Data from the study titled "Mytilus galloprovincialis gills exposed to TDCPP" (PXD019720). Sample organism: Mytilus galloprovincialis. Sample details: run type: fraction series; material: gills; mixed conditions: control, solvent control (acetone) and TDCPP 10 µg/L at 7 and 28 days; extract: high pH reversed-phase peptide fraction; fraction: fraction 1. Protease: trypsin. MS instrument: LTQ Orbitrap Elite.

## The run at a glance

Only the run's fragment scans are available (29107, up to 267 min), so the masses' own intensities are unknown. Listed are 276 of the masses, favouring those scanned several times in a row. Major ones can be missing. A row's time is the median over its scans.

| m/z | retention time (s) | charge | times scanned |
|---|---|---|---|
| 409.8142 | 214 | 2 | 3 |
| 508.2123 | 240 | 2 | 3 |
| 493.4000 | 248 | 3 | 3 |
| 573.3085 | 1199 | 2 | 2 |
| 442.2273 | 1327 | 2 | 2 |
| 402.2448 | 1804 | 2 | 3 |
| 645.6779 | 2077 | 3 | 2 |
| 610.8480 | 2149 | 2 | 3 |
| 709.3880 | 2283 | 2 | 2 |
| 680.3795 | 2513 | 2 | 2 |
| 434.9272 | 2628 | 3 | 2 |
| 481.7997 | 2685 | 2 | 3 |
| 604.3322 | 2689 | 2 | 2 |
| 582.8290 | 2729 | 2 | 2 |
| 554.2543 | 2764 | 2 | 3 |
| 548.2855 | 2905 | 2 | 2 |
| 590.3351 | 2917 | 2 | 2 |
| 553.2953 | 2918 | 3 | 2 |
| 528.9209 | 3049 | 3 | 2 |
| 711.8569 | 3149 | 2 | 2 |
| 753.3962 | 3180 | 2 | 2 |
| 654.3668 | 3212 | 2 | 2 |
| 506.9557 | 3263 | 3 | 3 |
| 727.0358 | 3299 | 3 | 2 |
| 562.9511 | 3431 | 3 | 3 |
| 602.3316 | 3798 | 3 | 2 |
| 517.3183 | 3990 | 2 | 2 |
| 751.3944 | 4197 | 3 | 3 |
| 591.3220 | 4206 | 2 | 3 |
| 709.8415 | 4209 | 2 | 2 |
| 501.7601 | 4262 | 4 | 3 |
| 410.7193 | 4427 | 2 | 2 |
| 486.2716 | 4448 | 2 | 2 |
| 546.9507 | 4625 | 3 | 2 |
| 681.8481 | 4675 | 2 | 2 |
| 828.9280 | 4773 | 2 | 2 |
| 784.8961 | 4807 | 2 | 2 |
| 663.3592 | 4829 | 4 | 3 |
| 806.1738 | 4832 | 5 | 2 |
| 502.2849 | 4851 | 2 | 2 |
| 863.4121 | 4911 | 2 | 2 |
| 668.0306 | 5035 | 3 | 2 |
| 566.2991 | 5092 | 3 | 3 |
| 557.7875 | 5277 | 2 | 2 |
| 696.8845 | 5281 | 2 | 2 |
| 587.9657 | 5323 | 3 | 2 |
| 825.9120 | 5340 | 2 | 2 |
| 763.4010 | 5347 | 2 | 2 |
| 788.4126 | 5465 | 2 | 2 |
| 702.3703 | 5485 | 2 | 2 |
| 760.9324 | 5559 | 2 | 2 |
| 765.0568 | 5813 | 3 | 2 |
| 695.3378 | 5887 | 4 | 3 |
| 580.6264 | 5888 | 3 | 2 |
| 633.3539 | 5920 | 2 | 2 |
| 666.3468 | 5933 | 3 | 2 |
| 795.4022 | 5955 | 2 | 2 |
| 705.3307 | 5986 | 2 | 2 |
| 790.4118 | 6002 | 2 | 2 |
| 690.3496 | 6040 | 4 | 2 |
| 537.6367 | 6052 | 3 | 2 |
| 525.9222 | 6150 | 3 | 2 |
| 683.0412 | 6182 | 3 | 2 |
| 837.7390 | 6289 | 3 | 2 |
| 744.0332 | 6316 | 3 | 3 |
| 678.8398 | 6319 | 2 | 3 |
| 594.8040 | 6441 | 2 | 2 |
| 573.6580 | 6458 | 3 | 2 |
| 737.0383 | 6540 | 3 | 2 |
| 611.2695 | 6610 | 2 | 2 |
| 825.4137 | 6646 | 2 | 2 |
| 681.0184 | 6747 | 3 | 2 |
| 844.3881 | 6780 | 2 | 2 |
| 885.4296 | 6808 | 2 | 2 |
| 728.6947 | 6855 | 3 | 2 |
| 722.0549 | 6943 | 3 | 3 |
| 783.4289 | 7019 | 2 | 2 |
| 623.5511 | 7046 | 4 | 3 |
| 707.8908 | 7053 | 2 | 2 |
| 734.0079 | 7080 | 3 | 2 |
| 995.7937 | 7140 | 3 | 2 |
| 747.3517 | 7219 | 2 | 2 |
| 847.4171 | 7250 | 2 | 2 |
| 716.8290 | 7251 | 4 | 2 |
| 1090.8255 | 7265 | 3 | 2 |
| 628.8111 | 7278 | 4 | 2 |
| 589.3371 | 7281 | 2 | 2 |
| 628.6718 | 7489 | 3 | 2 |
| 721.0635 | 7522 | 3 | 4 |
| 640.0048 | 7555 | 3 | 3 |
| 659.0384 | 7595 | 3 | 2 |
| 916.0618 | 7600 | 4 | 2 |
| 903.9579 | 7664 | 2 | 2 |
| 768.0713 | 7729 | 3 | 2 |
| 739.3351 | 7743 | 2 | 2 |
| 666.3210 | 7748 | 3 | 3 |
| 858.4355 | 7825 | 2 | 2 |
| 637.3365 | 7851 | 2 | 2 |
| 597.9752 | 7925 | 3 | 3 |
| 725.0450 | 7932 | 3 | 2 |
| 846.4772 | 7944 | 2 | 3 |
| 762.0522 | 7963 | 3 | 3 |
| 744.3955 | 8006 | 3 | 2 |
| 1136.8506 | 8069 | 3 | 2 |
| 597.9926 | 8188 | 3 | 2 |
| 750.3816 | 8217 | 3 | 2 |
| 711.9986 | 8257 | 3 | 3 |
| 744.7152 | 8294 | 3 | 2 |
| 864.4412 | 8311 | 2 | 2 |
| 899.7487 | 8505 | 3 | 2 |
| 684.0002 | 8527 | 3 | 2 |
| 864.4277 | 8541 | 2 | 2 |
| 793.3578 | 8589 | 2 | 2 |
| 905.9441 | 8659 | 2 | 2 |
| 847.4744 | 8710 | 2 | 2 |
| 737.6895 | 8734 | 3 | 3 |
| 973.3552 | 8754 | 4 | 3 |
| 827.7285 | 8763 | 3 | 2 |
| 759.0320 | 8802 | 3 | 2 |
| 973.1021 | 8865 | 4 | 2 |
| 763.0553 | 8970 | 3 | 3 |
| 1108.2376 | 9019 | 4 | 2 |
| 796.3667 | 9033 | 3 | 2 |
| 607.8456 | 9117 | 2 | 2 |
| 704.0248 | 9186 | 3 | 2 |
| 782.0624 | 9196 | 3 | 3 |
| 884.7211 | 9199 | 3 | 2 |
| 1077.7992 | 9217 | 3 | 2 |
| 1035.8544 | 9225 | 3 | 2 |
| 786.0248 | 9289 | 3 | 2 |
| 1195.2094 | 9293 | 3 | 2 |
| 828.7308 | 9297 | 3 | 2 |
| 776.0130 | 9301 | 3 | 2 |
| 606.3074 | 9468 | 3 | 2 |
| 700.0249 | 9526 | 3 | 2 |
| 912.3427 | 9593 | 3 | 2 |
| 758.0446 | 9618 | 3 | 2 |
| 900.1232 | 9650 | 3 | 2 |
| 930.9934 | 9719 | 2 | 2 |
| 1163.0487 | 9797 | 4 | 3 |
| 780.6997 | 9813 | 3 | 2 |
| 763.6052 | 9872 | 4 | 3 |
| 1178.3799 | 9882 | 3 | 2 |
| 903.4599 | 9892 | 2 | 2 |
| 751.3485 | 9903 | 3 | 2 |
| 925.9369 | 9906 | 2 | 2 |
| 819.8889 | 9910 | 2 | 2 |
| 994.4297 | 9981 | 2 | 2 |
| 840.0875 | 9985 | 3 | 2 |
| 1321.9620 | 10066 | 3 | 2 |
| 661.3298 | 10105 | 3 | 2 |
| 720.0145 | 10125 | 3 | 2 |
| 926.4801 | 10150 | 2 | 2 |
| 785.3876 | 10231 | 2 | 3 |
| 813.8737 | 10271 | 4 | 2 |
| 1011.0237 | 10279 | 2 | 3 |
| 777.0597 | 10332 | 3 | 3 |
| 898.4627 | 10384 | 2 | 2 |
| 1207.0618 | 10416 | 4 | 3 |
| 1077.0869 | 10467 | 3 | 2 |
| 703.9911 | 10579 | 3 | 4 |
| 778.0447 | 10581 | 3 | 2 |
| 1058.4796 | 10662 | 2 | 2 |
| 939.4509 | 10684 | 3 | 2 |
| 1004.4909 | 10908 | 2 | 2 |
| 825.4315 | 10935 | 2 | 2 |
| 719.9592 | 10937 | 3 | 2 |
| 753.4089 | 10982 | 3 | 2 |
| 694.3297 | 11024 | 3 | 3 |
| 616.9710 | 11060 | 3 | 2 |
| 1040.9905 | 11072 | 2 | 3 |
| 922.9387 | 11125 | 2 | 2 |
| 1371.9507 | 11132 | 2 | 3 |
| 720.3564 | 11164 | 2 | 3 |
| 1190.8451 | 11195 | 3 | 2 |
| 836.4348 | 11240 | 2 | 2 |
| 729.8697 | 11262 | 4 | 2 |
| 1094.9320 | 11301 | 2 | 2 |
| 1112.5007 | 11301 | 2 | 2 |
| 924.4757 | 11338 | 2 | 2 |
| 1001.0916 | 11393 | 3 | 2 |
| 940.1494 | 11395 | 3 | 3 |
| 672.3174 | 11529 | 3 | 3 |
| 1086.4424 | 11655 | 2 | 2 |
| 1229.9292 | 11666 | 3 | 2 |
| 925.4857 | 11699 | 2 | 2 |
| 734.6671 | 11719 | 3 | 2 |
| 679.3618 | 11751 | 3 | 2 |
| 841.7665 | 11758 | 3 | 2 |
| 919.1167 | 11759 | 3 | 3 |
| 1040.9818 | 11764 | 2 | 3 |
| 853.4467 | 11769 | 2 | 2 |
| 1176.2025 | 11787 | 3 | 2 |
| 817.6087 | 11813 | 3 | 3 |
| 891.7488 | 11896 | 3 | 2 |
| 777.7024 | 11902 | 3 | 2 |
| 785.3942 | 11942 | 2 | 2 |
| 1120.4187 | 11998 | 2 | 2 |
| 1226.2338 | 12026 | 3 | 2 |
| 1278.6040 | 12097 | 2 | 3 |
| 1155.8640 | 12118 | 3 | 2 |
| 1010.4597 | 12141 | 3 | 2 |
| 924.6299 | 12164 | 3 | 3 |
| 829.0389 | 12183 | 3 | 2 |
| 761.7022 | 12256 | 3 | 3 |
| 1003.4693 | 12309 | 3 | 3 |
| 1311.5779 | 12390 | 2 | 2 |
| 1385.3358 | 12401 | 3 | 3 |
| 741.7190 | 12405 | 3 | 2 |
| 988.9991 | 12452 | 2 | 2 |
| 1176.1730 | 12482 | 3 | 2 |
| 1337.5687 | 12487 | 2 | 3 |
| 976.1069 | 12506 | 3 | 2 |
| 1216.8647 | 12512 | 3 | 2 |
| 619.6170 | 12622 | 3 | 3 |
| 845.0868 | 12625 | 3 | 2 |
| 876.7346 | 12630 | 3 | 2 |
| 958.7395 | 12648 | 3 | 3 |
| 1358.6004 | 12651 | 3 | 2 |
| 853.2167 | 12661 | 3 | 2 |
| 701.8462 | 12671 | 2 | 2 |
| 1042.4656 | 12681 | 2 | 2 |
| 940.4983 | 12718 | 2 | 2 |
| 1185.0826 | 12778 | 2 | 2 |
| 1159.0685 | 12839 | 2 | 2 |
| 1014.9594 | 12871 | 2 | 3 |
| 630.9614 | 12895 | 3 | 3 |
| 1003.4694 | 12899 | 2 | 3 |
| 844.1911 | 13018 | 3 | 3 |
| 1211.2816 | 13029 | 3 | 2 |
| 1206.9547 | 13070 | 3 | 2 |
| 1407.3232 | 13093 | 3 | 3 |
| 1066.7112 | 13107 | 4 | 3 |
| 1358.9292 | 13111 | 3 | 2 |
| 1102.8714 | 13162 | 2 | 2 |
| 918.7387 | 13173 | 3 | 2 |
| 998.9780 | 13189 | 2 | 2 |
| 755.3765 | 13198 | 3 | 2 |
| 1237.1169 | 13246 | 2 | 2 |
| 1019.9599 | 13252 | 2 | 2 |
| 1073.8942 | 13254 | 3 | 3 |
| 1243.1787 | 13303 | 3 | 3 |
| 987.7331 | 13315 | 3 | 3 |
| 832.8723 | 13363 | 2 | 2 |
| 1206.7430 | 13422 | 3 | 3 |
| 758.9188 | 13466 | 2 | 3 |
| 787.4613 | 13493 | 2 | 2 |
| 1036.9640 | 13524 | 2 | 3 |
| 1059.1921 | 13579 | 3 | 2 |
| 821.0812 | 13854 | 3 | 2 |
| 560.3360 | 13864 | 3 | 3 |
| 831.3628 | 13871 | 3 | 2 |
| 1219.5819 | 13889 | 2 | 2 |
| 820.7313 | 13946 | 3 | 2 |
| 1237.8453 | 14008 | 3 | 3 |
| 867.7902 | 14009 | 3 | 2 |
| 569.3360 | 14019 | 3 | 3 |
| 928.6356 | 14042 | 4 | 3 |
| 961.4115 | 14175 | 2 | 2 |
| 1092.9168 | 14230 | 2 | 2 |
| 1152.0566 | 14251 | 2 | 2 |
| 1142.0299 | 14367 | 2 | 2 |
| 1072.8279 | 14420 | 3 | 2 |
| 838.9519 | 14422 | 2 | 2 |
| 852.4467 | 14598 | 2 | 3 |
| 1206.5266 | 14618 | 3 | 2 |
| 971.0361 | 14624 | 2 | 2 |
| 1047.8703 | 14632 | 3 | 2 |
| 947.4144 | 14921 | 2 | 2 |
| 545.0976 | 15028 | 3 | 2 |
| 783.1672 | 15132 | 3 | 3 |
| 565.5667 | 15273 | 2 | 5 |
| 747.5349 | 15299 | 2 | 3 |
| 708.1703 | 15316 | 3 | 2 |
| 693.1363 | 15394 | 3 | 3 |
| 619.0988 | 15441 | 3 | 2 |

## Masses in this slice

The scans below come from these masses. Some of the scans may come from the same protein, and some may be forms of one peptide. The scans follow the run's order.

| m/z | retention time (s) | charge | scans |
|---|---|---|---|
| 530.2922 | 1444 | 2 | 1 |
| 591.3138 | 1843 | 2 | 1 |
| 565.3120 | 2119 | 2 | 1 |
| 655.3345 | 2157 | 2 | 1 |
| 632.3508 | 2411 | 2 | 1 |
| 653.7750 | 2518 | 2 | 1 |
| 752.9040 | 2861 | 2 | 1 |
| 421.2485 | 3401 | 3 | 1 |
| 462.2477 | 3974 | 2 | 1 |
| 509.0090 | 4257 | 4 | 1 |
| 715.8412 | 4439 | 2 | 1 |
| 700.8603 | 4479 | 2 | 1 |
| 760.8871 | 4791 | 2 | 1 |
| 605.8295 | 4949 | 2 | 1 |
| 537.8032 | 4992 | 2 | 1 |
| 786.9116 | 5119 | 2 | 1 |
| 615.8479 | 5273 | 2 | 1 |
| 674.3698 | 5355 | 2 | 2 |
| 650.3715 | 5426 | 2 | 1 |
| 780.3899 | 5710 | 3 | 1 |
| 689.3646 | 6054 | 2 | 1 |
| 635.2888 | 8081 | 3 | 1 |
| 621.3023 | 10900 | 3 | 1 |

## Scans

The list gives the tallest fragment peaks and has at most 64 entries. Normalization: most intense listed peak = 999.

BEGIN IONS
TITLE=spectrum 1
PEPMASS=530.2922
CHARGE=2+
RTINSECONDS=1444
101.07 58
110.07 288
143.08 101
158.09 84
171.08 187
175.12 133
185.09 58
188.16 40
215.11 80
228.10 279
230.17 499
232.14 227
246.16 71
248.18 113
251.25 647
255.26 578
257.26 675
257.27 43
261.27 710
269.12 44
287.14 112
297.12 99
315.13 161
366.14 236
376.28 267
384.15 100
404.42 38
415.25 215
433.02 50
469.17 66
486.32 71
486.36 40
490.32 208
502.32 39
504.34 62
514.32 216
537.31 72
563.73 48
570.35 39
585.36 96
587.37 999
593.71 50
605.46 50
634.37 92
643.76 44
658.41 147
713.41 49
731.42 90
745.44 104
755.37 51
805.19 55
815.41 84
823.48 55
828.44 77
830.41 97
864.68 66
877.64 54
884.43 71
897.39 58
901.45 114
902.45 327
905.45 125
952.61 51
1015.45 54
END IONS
Call: [TMT6plex]-GGAVAQDGR
Probability correct: 0.85
Competing matches: other (0.15)
Source protein: Segment polarity protein dishevelled (MGAL_10B044338, A0A8B6C3V7)
Labelled peaks: 230.17 (cleaved tag); 232.14 (y2); 514.32 (b4); 415.25 (b3); 175.12 (y1); 585.36 (b5); 158.09 (y1-NH3); 215.11 (y2-NH3); 828.44 (b7); 486.32 (a4); 101.07 (Imm-Q); 713.41 (b6)

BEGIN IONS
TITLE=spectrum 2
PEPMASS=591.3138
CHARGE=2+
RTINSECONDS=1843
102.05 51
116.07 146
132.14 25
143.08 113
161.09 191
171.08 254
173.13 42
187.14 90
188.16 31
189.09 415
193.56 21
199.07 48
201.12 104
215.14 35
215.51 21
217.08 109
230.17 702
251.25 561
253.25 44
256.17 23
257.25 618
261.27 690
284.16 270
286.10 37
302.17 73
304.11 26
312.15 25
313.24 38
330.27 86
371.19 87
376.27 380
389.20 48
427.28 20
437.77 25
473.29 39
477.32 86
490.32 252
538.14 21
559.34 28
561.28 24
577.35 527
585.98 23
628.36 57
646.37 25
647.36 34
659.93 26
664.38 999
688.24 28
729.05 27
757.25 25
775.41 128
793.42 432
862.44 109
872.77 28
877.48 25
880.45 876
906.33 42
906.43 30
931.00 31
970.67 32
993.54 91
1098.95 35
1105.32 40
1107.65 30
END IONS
Call: STLSESSNK[TMT6plex]
Probability correct: 0.99
Source protein: Uncharacterized protein (MGAL_10B077567, A0A8B6HIW0)
Labelled peaks: 664.38 (y4); 880.45 (y6); 230.17 (cleaved tag); 577.35 (y3); 793.42 (y5); 189.09 (b2); 376.27 (y1); 284.16 (b3-H2O); 171.08 (b2-H2O); 490.32 (y2); 161.09 (a2); 775.41 (y5-H2O); 862.44 (y6-H2O); 217.08 (int(SE)); 201.12 (int(LS)); 993.54 (y7); 187.14 (int(TL-CO)); 371.19 (b4-H2O); 302.17 (b3); 102.05 (Imm-E); 199.07 (int(SE-H2O)); 389.20 (b4); 173.13 (int(LS-CO)); 473.29 (y2-NH3); 286.10 (int(SES-H2O)); 215.14 (int(TL)); 647.36 (y4-NH3); 559.34 (y3-H2O); 304.11 (int(SES)); 646.37 (y4-H2O)

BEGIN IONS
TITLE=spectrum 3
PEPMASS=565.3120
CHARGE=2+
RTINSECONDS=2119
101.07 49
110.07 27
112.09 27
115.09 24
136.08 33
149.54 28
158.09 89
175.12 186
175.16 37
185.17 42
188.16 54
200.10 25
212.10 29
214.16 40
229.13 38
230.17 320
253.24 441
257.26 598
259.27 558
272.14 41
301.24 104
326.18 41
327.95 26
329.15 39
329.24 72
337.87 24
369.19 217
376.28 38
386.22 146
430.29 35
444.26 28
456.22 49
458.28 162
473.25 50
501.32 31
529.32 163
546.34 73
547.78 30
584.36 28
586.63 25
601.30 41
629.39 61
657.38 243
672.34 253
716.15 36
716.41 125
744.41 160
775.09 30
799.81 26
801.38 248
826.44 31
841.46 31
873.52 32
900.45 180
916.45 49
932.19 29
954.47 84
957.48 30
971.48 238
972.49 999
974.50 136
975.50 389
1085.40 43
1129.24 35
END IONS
Call: [TMT6plex]-VEAQSPGGR
Probability correct: 0.99
Source protein: Filamin (MGAL_10B000650, A0A8B6DL76)
Labelled peaks: 230.17 (cleaved tag); 672.34 (y7); 801.38 (y8); 657.38 (b4); 369.19 (y4-NH3); 175.12 (y1); 529.32 (b3); 458.28 (b2); 744.41 (b5); 386.22 (y4); 716.41 (a5); 301.24 (a1); 158.09 (y1-NH3); 329.24 (b1); 629.39 (a4); 473.25 (y5); 456.22 (y5-NH3); 101.07 (Imm-Q); 601.30 (y6); 272.14 (y3-NH3); 329.15 (int(EAQ)); 430.29 (a2); 501.32 (a3); 841.46 (b6); 212.10 (int(PGG)); 112.09 (Imm-R-NH3)

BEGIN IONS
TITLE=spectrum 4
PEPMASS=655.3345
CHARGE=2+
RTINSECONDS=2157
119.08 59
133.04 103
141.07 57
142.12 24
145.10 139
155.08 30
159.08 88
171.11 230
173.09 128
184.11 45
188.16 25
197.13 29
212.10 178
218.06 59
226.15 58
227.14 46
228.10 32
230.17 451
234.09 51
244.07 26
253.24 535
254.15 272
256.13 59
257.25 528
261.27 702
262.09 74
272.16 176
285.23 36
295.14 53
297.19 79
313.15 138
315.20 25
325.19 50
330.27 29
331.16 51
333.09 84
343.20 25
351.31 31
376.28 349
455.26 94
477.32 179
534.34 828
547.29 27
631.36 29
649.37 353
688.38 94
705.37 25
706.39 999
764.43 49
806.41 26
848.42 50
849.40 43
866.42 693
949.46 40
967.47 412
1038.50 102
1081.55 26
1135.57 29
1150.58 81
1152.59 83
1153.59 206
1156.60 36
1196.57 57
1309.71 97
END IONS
Call: IGTATC[Carbamidomethyl]GDGTK[TMT6plex]
Probability correct: 0.99
Source protein: Fibrillin 1 (MGAL_10B036187, A0A8B6GUZ8)
Labelled peaks: 706.39 (y5); 534.34 (y3); 866.42 (y6); 230.17 (cleaved tag); 967.47 (y7); 649.37 (y4); 376.28 (y1); 254.15 (b3-H2O); 171.11 (b2); 477.32 (y2); 272.16 (b3); 145.10 (int(TA-CO)); 173.09 (int(TA)); 133.04 (Imm-C(cam)); 1038.50 (y8); 688.38 (y5-H2O); 159.08 (int(GT)); 333.09 (int(C[Carbamidomethyl]GD)); 262.09 (int(TC[Carbamidomethyl])); 218.06 (int(C[Carbamidomethyl]G)); 1196.57 (y10); 141.07 (int(GT-H2O)); 234.09 (int(TC[Carbamidomethyl]-CO)); 331.16 (int(GTAT)); 325.19 (b4-H2O); 848.42 (y6-H2O); 849.40 (y6-NH3); 949.46 (y7-H2O); 155.08 (int(TA-H2O)); 631.36 (y4-H2O); 244.07 (int(TC[Carbamidomethyl]-H2O)); 315.20 (a4); 343.20 (b4)

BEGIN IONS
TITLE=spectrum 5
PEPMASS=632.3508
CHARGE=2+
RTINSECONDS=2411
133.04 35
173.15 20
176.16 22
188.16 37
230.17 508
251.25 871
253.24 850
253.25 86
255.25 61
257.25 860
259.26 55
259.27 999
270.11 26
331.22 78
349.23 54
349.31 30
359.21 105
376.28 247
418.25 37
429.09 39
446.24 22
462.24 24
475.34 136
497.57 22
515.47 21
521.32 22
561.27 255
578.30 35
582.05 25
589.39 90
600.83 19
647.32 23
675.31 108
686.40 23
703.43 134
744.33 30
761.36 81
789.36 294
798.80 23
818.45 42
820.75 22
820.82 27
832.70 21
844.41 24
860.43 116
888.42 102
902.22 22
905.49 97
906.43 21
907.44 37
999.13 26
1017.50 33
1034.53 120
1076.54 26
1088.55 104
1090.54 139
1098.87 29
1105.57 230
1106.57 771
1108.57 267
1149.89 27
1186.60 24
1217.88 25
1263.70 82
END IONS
Call: [TMT6plex]-ESDNNVK[TMT6plex]
Probability correct: 0.99
Source protein: Coatomer subunit beta (MGAL_10B014351, A0A8B6F1F4)
Labelled peaks: 230.17 (cleaved tag); 789.36 (b5); 561.27 (b3); 376.28 (y1); 475.34 (y2); 703.43 (y4); 860.43 (a6); 675.31 (b4); 359.21 (b1); 888.42 (b6); 905.49 (y6); 589.39 (y3); 1263.70 (p); 761.36 (a5); 331.22 (a1); 818.45 (y5); 418.25 (a2); 686.40 (y4-NH3); 647.32 (a4); 446.24 (b2)

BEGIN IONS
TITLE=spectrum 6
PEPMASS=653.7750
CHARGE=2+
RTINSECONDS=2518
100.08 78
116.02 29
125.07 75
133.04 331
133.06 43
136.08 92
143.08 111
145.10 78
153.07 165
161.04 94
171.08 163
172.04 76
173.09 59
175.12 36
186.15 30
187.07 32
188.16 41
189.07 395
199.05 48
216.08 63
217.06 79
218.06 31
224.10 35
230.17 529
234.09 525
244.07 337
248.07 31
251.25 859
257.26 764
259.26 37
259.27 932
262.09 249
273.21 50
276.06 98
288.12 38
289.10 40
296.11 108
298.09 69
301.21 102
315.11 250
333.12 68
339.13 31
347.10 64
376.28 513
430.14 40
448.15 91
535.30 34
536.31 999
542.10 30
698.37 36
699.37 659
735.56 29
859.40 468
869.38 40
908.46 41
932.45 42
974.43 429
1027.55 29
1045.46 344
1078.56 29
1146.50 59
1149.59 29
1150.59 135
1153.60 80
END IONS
Call: C[Carbamidomethyl]TADC[Carbamidomethyl]YC[Carbamidomethyl]K[TMT6plex]
Probability correct: 0.99
Source protein: Fibrillin 1 (MGAL_10B036187, A0A8B6GUZ8)
Labelled peaks: 536.31 (y2); 699.37 (y3); 230.17 (cleaved tag); 234.09 (a2); 376.28 (y1); 859.40 (y4); 974.43 (y5); 1045.46 (y6); 244.07 (b2-H2O); 133.04 (a1); 315.11 (b3-H2O); 262.09 (b2); 276.06 (int(DC[Carbamidomethyl])); 136.08 (Imm-Y); 448.15 (b4); 145.10 (int(TA-CO)); 333.12 (b3); 347.10 (int(ADC[Carbamidomethyl])); 1146.50 (y7); 173.09 (int(TA)); 430.14 (b4-H2O); 288.12 (int(TAD)); 187.07 (int(AD)); 248.07 (int(DC[Carbamidomethyl]-CO))

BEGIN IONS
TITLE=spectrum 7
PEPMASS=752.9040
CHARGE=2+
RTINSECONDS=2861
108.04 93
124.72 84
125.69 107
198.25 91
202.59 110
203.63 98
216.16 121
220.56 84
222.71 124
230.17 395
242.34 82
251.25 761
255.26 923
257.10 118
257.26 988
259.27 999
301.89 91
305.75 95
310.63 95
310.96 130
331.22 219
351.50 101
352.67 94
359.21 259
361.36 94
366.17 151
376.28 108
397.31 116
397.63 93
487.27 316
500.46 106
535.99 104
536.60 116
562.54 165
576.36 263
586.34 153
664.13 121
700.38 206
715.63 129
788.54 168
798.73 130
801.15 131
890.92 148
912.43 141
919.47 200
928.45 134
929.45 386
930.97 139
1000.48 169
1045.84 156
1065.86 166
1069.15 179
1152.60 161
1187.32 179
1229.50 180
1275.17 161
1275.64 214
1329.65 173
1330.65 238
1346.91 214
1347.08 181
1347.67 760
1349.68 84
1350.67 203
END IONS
Call: [TMT6plex]-EQVNNDAEK[TMT6plex]
Probability correct: 0.99
Source protein: TNF receptor-associated factor 2 (MGAL_10B080022, A0A8B6E7Q3)
Labelled peaks: 230.17 (cleaved tag); 929.45 (b6); 487.27 (b2); 576.36 (y3); 359.21 (b1); 331.22 (a1); 700.38 (b4); 919.47 (y6); 1000.48 (b7); 586.34 (b3); 912.43 (b6-NH3); 376.28 (y1)

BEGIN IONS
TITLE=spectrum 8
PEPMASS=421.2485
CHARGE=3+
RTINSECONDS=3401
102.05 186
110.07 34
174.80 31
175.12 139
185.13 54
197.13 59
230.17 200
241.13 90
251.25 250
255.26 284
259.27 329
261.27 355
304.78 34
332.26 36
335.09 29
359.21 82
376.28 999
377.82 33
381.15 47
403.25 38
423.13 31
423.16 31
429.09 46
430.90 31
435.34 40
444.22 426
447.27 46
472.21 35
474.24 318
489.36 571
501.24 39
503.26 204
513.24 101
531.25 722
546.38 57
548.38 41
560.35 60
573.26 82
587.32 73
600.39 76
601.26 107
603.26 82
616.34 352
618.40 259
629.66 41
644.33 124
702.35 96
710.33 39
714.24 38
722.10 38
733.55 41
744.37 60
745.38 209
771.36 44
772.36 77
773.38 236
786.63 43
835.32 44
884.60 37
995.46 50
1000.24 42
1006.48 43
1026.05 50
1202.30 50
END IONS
Call: TRADSIELK[TMT6plex]
Probability correct: 0.99
Source protein: Dyp-type peroxidase C-terminal domain-containing protein (MGAL_10B038734, A0A8B6GYJ9)
Labelled peaks: 376.28 (y1); 531.25 (b5); 489.36 (y2); 444.22 (b4); 616.34 (a6); 618.40 (y3); 773.38 (b7); 745.38 (a7); 503.26 (a5); 230.17 (cleaved tag); 102.05 (Imm-E); 644.33 (b6); 513.24 (b5-H2O); 241.13 (b2-NH3); 600.39 (y3-H2O)

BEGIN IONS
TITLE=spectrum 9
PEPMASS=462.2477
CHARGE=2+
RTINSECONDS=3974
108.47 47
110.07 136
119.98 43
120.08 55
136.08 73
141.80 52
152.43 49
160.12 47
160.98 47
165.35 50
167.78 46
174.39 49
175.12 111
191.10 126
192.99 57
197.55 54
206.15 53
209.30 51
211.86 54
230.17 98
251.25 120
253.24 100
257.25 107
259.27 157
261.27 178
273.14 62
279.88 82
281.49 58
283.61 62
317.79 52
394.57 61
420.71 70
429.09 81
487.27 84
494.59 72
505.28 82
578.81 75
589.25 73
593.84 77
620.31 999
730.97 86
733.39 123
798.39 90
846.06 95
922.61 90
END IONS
Call: no reliable match

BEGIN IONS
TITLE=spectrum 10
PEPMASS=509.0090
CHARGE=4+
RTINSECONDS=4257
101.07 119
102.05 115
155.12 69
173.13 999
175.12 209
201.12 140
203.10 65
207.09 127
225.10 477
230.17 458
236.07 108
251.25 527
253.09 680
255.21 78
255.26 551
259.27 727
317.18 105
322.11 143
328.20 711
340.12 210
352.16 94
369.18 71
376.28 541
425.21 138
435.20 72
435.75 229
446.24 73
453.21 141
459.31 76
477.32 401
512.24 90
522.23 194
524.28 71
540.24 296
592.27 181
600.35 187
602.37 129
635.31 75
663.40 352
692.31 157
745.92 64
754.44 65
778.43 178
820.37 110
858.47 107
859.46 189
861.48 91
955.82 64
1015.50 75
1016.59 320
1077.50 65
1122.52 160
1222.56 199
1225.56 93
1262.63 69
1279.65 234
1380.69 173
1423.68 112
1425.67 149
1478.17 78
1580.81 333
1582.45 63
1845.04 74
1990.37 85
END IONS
Call: TVDHSITTEDRDWTK[TMT6plex]
Probability correct: 0.99
Source protein: Filamin (MGAL_10B000650, A0A8B6DL76)
Labelled peaks: 173.13 (a2); 376.28 (y1); 230.17 (cleaved tag); 477.32 (y2); 663.40 (y3); 1580.81 (y11); 540.24 (b5); 1279.65 (y8); 340.12 (int(DHS)); 522.23 (b5-H2O); 778.43 (y4); 1380.69 (y9); 322.11 (int(DHS-H2O)); 453.21 (b4); 201.12 (b2); 425.21 (a4); 102.05 (Imm-E); 820.37 (b14-H2O²⁺); 352.16 (int(VDH)); 512.24 (a5); 459.31 (y2-H2O); 635.31 (b6-H2O); 435.20 (b4-H2O); 1262.63 (y8-NH3)

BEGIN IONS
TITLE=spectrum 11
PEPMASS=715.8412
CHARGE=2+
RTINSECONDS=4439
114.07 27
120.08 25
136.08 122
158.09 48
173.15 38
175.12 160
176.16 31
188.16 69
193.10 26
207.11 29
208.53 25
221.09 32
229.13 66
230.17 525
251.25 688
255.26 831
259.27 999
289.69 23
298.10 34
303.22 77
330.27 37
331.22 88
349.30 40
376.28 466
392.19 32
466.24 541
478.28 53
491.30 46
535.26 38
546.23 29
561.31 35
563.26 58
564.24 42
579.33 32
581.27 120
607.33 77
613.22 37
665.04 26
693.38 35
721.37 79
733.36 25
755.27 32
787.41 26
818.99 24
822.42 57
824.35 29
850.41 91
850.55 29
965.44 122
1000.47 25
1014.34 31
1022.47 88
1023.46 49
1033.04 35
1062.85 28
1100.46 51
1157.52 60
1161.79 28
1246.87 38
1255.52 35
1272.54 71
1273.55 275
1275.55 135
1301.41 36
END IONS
Call: [TMT6plex]-TFENEN[Deamidated]GYAR
Probability correct: 0.99
Source protein: Fibrinogen C-terminal domain-containing protein (MGAL_10B005797, A0A8B6E316)
Labelled peaks: 466.24 (y4); 230.17 (cleaved tag); 175.12 (y1); 965.44 (b6); 136.08 (Imm-Y); 581.27 (y5); 850.41 (b5); 331.22 (b1); 1022.47 (b7); 721.37 (b4); 607.33 (b3); 303.22 (a1); 229.13 (y2-NH3); 822.42 (a5); 478.28 (b2); 1100.46 (y9); 158.09 (y1-NH3); 564.24 (y5-NH3); 693.38 (a4); 579.33 (a3); 392.19 (y3-NH3); 824.35 (y7); 120.08 (Imm-F)

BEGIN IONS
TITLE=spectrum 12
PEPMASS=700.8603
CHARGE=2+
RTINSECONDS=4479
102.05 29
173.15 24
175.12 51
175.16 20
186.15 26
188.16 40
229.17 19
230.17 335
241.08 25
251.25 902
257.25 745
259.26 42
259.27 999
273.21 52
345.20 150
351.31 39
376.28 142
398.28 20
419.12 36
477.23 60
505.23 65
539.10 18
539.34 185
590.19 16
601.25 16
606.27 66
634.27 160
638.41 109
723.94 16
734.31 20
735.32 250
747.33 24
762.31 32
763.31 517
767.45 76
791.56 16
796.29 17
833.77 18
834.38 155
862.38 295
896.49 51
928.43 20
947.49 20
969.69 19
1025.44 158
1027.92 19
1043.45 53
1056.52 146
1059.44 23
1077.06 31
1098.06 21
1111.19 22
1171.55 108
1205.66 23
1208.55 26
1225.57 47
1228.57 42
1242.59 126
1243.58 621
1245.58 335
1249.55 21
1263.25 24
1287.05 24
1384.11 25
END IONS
Call: [TMT6plex]-DC[Carbamidomethyl]EEVYK[TMT6plex]
Probability correct: 0.99
Source protein: Fibrillin 1 (MGAL_10B036187, A0A8B6GUZ8)
Labelled peaks: 763.31 (b4); 230.17 (cleaved tag); 862.38 (b5); 735.32 (a4); 539.34 (y2); 634.27 (b3); 1025.44 (b6); 834.38 (a5); 345.20 (b1); 1056.52 (y6); 376.28 (y1); 638.41 (y3); 767.45 (y4); 606.27 (a3); 505.23 (b2); 477.23 (a2); 896.49 (y5); 419.12 (int(C[Carbamidomethyl]EE)); 102.05 (Imm-E)

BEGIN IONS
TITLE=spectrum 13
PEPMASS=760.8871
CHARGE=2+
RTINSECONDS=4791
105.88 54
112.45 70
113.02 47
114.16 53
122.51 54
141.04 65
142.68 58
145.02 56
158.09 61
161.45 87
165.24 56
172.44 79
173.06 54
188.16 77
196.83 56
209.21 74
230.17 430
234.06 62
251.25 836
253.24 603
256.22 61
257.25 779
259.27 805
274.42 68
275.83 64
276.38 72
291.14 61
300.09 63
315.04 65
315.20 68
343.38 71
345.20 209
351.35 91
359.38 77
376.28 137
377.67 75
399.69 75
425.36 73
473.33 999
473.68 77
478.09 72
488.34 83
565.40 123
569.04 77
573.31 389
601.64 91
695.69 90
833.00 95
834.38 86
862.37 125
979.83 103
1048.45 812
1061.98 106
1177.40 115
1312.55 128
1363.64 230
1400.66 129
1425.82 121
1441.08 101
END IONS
Call: [TMT6plex]-DIDEC[Carbamidomethyl]ADPK[TMT6plex]
Probability correct: 0.98
Source protein: Fibrillin 1 (MGAL_10B036187, A0A8B6GUZ8)
Labelled peaks: 473.33 (y2); 1048.45 (b7); 230.17 (cleaved tag); 573.31 (b3); 345.20 (b1); 376.28 (y1); 862.37 (b5); 834.38 (a5)

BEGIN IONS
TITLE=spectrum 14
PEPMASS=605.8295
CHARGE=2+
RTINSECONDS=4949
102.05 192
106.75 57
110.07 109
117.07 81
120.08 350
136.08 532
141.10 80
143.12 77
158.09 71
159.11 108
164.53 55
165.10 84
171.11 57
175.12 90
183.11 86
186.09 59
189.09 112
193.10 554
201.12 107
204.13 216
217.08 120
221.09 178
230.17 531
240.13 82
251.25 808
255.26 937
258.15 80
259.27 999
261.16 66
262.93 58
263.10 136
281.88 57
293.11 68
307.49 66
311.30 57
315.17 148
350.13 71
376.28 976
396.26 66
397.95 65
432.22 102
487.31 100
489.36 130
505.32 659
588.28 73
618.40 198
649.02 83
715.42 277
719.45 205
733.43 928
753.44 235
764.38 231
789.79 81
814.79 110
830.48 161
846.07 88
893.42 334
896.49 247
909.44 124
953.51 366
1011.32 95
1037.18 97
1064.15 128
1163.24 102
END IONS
Call: SGLGYEVEK[TMT6plex]
Probability correct: 0.99
Source protein: Transgelin-like protein-6 (A0A0K0YB42)
Labelled peaks: 376.28 (y1); 733.43 (y4); 505.32 (y2); 136.08 (Imm-Y); 230.17 (cleaved tag); 953.51 (y6); 715.42 (y4-H2O); 896.49 (y5); 102.05 (Imm-E); 315.17 (b4); 487.31 (y2-H2O); 240.13 (b3-H2O); 117.07 (a2); 258.15 (b3); 350.13 (int(GYE))

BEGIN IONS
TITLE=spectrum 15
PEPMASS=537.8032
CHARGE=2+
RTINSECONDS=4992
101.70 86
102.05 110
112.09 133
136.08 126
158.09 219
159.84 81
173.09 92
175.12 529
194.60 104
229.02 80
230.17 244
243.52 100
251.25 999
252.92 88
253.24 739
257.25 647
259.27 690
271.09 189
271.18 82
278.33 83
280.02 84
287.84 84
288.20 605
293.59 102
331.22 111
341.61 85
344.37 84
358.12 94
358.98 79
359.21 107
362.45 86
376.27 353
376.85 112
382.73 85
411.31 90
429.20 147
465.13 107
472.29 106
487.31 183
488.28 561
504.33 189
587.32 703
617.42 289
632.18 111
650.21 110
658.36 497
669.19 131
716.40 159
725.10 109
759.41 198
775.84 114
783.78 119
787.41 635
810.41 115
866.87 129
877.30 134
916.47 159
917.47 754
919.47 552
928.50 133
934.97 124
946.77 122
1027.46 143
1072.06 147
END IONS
Call: [TMT6plex]-EIDAELR
Probability correct: 0.95
Source protein: Amidase (MGAL_10B081783, A0A8B6FM78)
Labelled peaks: 587.32 (b3); 787.41 (b5); 288.20 (y2); 488.28 (y4); 175.12 (y1); 658.36 (b4); 230.17 (cleaved tag); 158.09 (y1-NH3); 759.41 (a5); 716.40 (y6); 429.20 (int(IDAE)); 112.09 (Imm-R-NH3); 331.22 (a1); 102.05 (Imm-E); 359.21 (b1); 472.29 (b2); 271.18 (y2-NH3)

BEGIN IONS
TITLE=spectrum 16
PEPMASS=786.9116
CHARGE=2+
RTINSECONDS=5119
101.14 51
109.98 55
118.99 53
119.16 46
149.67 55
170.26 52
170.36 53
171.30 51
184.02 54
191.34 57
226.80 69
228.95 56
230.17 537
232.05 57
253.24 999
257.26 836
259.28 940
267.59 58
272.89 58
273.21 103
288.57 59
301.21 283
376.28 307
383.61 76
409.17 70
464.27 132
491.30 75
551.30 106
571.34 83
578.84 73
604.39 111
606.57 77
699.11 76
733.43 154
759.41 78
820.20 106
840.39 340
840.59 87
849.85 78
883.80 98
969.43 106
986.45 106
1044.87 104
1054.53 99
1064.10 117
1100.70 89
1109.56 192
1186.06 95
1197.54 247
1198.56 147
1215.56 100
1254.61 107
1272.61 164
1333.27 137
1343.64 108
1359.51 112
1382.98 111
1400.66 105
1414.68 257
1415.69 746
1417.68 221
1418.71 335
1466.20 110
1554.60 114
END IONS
Call: [TMT6plex]-AYSSSDELDK[TMT6plex]
Probability correct: 0.99
Source protein: Collagen, type VI, alpha (MGAL_10B046108, A0A8B6EL31)
Labelled peaks: 230.17 (cleaved tag); 840.39 (b6); 376.28 (y1); 301.21 (b1); 1197.54 (b9); 1109.56 (y8); 1272.61 (y9); 733.43 (y4); 464.27 (b2); 604.39 (y3); 1254.61 (y9-H2O); 551.30 (b3); 969.43 (b7); 273.21 (a1); 491.30 (y2)

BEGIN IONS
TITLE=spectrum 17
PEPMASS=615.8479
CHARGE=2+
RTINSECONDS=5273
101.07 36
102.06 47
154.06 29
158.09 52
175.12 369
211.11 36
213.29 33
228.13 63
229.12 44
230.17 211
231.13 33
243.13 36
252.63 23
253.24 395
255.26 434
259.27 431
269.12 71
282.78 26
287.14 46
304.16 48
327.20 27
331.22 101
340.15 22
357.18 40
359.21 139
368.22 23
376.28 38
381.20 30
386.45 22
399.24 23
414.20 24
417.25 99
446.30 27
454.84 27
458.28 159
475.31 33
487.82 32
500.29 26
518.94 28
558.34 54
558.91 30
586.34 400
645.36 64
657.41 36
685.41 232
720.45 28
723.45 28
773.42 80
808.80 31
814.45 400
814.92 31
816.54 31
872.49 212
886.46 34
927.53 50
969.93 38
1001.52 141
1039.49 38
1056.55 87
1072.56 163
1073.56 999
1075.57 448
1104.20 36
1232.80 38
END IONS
Call: [TMT6plex]-EVQVELER
Probability correct: 0.98
Source protein: Uncharacterized protein (MGAL_10B073562, A0A8B6CQ38)
Labelled peaks: 814.45 (b5); 586.34 (b3); 175.12 (y1); 685.41 (b4); 872.49 (y7); 230.17 (cleaved tag); 458.28 (b2); 359.21 (b1); 331.22 (a1); 417.25 (y3); 773.42 (y6); 645.36 (y5); 558.34 (a3); 158.09 (y1-NH3); 927.53 (b6); 304.16 (y2); 102.06 (Imm-E); 287.14 (y2-NH3); 357.18 (int(QVE)); 101.07 (Imm-Q); 657.41 (a4); 327.20 (int(VQV))

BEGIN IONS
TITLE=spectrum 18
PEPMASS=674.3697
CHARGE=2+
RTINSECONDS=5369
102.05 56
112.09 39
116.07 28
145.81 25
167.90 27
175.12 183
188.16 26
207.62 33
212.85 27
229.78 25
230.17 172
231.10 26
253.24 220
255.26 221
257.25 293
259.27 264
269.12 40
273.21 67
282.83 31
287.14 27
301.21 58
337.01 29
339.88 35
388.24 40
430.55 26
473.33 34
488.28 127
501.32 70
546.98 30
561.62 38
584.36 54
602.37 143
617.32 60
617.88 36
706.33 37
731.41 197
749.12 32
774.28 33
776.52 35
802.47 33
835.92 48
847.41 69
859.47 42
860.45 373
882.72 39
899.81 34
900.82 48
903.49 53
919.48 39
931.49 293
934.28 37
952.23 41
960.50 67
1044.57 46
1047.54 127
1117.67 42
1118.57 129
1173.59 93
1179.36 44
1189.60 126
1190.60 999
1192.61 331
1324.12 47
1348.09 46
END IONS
Call: [TMT6plex]-ASLTEEAIER
Probability correct: 0.99
Source protein: Collagen, type VI, alpha (MGAL_10B046108, A0A8B6EL31)
Labelled peaks: 860.45 (b6); 931.49 (b7); 731.41 (b5); 175.12 (y1); 230.17 (cleaved tag); 602.37 (b4); 488.28 (y4); 501.32 (b3); 847.41 (y7); 273.21 (a1); 960.50 (y8); 617.32 (y5); 301.21 (b1); 102.05 (Imm-E); 584.36 (b4-H2O); 1044.57 (b8); 388.24 (b2); 112.09 (Imm-R-NH3); 473.33 (a3); 287.14 (y2-NH3)

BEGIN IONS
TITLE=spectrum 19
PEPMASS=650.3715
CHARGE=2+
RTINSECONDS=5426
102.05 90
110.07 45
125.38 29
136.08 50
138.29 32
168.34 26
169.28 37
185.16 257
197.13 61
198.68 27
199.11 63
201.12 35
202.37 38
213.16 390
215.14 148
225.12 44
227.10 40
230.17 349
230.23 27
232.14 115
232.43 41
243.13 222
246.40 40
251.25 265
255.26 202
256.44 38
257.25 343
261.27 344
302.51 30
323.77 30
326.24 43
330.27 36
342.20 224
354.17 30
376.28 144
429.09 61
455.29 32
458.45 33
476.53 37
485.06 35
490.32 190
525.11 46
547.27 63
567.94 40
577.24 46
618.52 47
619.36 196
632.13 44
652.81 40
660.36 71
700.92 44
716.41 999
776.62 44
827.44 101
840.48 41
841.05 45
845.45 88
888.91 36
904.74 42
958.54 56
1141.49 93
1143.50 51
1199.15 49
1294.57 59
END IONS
Call: VLELEPENK[TMT6plex]
Probability correct: 0.99
Source protein: FK506-binding protein 4/5 (MGAL_10B038088, A0A8B6G5C9)
Labelled peaks: 716.41 (y4); 213.16 (b2); 230.17 (cleaved tag); 185.16 (a2); 342.20 (b3); 243.13 (int(LE)); 619.36 (y3); 490.32 (y2); 215.14 (int(LE-CO)); 376.28 (y1); 827.44 (y5-H2O); 102.05 (Imm-E); 845.45 (y5); 199.11 (int(EP-CO)); 958.54 (y6); 225.12 (int(LE-H2O)); 227.10 (int(EP)); 455.29 (b4)

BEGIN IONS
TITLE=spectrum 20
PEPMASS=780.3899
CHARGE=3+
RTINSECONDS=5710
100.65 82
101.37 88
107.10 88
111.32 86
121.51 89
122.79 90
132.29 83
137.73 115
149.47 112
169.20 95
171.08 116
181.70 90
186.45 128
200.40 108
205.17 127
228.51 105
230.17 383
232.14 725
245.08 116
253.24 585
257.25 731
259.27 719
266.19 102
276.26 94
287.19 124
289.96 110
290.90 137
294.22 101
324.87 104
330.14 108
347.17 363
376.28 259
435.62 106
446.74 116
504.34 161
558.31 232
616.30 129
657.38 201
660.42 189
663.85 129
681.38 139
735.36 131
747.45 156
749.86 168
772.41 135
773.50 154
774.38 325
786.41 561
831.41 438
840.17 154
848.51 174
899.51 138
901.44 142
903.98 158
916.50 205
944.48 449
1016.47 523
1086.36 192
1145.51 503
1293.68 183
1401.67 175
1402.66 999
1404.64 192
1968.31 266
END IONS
Call: [TMT6plex]-AAGEVDEDEMQSTGSVQK[TMT6plex]
Probability correct: 0.98
Source protein: Coatomer subunit beta (MGAL_10B014351, A0A8B6F1F4)
Labelled peaks: 1016.47 (b8); 1145.51 (b9); 230.17 (cleaved tag); 774.38 (p-H2O³⁺); 376.28 (y1); 558.31 (b4); 657.38 (b5); 848.51 (y6); 504.34 (y2); 747.45 (y5); 901.44 (b7); 772.41 (b6)

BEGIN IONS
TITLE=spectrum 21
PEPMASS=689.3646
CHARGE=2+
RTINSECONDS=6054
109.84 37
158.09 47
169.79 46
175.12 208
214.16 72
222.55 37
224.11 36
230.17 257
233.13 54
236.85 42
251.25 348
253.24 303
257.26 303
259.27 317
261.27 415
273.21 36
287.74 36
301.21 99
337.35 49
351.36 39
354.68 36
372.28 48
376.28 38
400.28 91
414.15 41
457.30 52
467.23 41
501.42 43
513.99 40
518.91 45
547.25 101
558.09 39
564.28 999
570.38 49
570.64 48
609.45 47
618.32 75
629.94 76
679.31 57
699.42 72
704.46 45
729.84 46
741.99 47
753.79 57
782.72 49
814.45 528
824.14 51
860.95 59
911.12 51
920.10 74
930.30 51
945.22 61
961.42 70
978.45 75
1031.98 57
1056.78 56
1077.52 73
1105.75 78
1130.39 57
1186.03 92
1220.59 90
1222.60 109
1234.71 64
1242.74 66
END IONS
Call: [TMT6plex]-AVGLEDPYER
Probability correct: 0.99
Source protein: Oxysterol-binding protein (MGAL_10B005315, A0A8B6DK37)
Labelled peaks: 564.28 (y4); 814.45 (b6); 230.17 (cleaved tag); 175.12 (y1); 547.25 (y4-NH3); 301.21 (b1); 400.28 (b2); 978.45 (y8); 1077.52 (y9); 699.42 (b5); 961.42 (y8-NH3); 679.31 (y5); 457.30 (b3); 570.38 (b4); 372.28 (a2); 158.09 (y1-NH3); 467.23 (y3); 273.21 (a1)

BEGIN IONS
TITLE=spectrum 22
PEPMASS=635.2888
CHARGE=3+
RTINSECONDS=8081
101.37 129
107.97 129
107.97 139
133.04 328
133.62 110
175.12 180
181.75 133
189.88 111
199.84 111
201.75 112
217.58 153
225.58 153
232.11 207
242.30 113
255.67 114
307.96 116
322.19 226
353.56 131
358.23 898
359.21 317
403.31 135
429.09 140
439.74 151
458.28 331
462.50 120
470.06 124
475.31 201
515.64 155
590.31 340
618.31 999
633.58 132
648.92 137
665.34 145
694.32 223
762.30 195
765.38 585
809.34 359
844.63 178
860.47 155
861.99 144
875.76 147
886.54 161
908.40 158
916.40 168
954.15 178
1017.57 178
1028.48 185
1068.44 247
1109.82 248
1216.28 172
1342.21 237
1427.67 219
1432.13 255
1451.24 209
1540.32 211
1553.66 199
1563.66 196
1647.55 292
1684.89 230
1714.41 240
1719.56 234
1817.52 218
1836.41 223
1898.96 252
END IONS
Call: [TMT6plex]-EVC[Carbamidomethyl]FAC[Carbamidomethyl]VDNEEFR
Probability correct: 0.99
Source protein: Clathrin heavy chain (MGAL_10B026917, A0A8B6GYC9)
Labelled peaks: 618.31 (b3); 765.38 (b4); 809.34 (y6); 590.31 (a3); 458.28 (b2); 133.04 (Imm-C(cam)); 359.21 (b1); 1068.44 (y8); 322.19 (y2); 694.32 (y5); 175.12 (y1); 908.40 (y7)

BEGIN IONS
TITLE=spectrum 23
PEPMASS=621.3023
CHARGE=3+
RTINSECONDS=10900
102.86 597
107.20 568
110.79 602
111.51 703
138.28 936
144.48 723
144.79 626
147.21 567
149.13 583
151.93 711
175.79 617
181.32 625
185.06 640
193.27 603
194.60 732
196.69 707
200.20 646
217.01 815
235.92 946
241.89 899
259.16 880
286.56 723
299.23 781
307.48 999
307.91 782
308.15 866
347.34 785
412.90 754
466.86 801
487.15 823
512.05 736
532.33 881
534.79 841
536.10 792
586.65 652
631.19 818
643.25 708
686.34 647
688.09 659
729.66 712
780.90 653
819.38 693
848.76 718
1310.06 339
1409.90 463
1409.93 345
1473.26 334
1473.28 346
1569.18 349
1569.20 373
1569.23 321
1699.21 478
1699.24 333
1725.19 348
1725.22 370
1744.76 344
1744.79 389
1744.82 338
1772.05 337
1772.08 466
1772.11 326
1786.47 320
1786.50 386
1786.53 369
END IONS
Call: no reliable match

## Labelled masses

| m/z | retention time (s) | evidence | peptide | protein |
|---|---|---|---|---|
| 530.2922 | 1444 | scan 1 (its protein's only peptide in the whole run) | [TMT6plex]-GGAVAQDGR | Segment polarity protein dishevelled (A0A8B6C3V7) (rests on one peptide) |
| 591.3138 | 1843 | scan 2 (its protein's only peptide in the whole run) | STLSESSNK[TMT6plex] | Uncharacterized protein (A0A8B6HIW0) (rests on one peptide) |
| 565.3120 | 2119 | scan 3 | [TMT6plex]-VEAQSPGGR | Filamin (A0A8B6DL76) |
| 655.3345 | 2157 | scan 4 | IGTATC[Carbamidomethyl]GDGTK[TMT6plex] | Fibrillin 1 (A0A8B6GUZ8) |
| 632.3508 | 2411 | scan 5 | [TMT6plex]-ESDNNVK[TMT6plex] | Coatomer subunit beta (A0A8B6F1F4) |
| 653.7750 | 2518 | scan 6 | C[Carbamidomethyl]TADC[Carbamidomethyl]YC[Carbamidomethyl]K[TMT6plex] | Fibrillin 1 (A0A8B6GUZ8) |
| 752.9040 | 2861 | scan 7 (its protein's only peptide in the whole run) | [TMT6plex]-EQVNNDAEK[TMT6plex] | TNF receptor-associated factor 2 (A0A8B6E7Q3) (rests on one peptide) |
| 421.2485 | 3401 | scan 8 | TRADSIELK[TMT6plex] | Dyp-type peroxidase C-terminal domain-containing protein (A0A8B6GYJ9) |
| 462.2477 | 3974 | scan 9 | unknown | - |
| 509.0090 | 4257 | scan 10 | TVDHSITTEDRDWTK[TMT6plex] | Filamin (A0A8B6DL76) |
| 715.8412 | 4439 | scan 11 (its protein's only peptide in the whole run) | [TMT6plex]-TFENEN[Deamidated]GYAR | Fibrinogen C-terminal domain-containing protein (A0A8B6E316) (rests on one peptide) |
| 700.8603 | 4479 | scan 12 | [TMT6plex]-DC[Carbamidomethyl]EEVYK[TMT6plex] | Fibrillin 1 (A0A8B6GUZ8) |
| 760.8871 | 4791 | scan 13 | [TMT6plex]-DIDEC[Carbamidomethyl]ADPK[TMT6plex] | Fibrillin 1 (A0A8B6GUZ8) |
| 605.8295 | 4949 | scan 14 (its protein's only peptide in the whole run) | SGLGYEVEK[TMT6plex] | Transgelin-like protein-6 (A0A0K0YB42) (rests on one peptide) |
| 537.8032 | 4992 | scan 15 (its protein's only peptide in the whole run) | [TMT6plex]-EIDAELR | Amidase (A0A8B6FM78) (rests on one peptide) |
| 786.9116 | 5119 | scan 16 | [TMT6plex]-AYSSSDELDK[TMT6plex] | Collagen, type VI, alpha (A0A8B6EL31) |
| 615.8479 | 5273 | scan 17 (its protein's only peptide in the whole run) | [TMT6plex]-EVQVELER | Uncharacterized protein (A0A8B6CQ38) (rests on one peptide) |
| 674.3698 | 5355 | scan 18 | [TMT6plex]-ASLTEEAIER | Collagen, type VI, alpha (A0A8B6EL31) |
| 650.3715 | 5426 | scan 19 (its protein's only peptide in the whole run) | VLELEPENK[TMT6plex] | FK506-binding protein 4/5 (A0A8B6G5C9) (rests on one peptide) |
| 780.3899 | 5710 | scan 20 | [TMT6plex]-AAGEVDEDEMQSTGSVQK[TMT6plex] | Coatomer subunit beta (A0A8B6F1F4) |
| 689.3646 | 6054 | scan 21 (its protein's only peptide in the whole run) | [TMT6plex]-AVGLEDPYER | Oxysterol-binding protein (A0A8B6DK37) (rests on one peptide) |
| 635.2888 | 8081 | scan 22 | [TMT6plex]-EVC[Carbamidomethyl]FAC[Carbamidomethyl]VDNEEFR | Clathrin heavy chain (A0A8B6GYC9) |
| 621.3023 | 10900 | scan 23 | unknown | - |

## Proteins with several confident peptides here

- Scans 3 and 10: 2 peptides of Filamin (MGAL_10B000650, A0A8B6DL76). These scans cover residues 467-475 and 1498-1512 of its 2050 residues.
- Scans 4, 6, 12 and 13: 4 peptides of Fibrillin 1 (MGAL_10B036187, A0A8B6GUZ8). These scans cover residues 158-164, 453-461, 817-824 and 996-1006 of its 1369 residues.
- Scans 5 and 20: 2 peptides of Coatomer subunit beta (MGAL_10B014351, A0A8B6F1F4). These scans cover residues 313-319 and 516-533 of its 977 residues.
- Scans 16 and 18: 2 peptides of Collagen, type VI, alpha (MGAL_10B046108, A0A8B6EL31). These scans cover residues 362-371 and 705-714 of its 913 residues.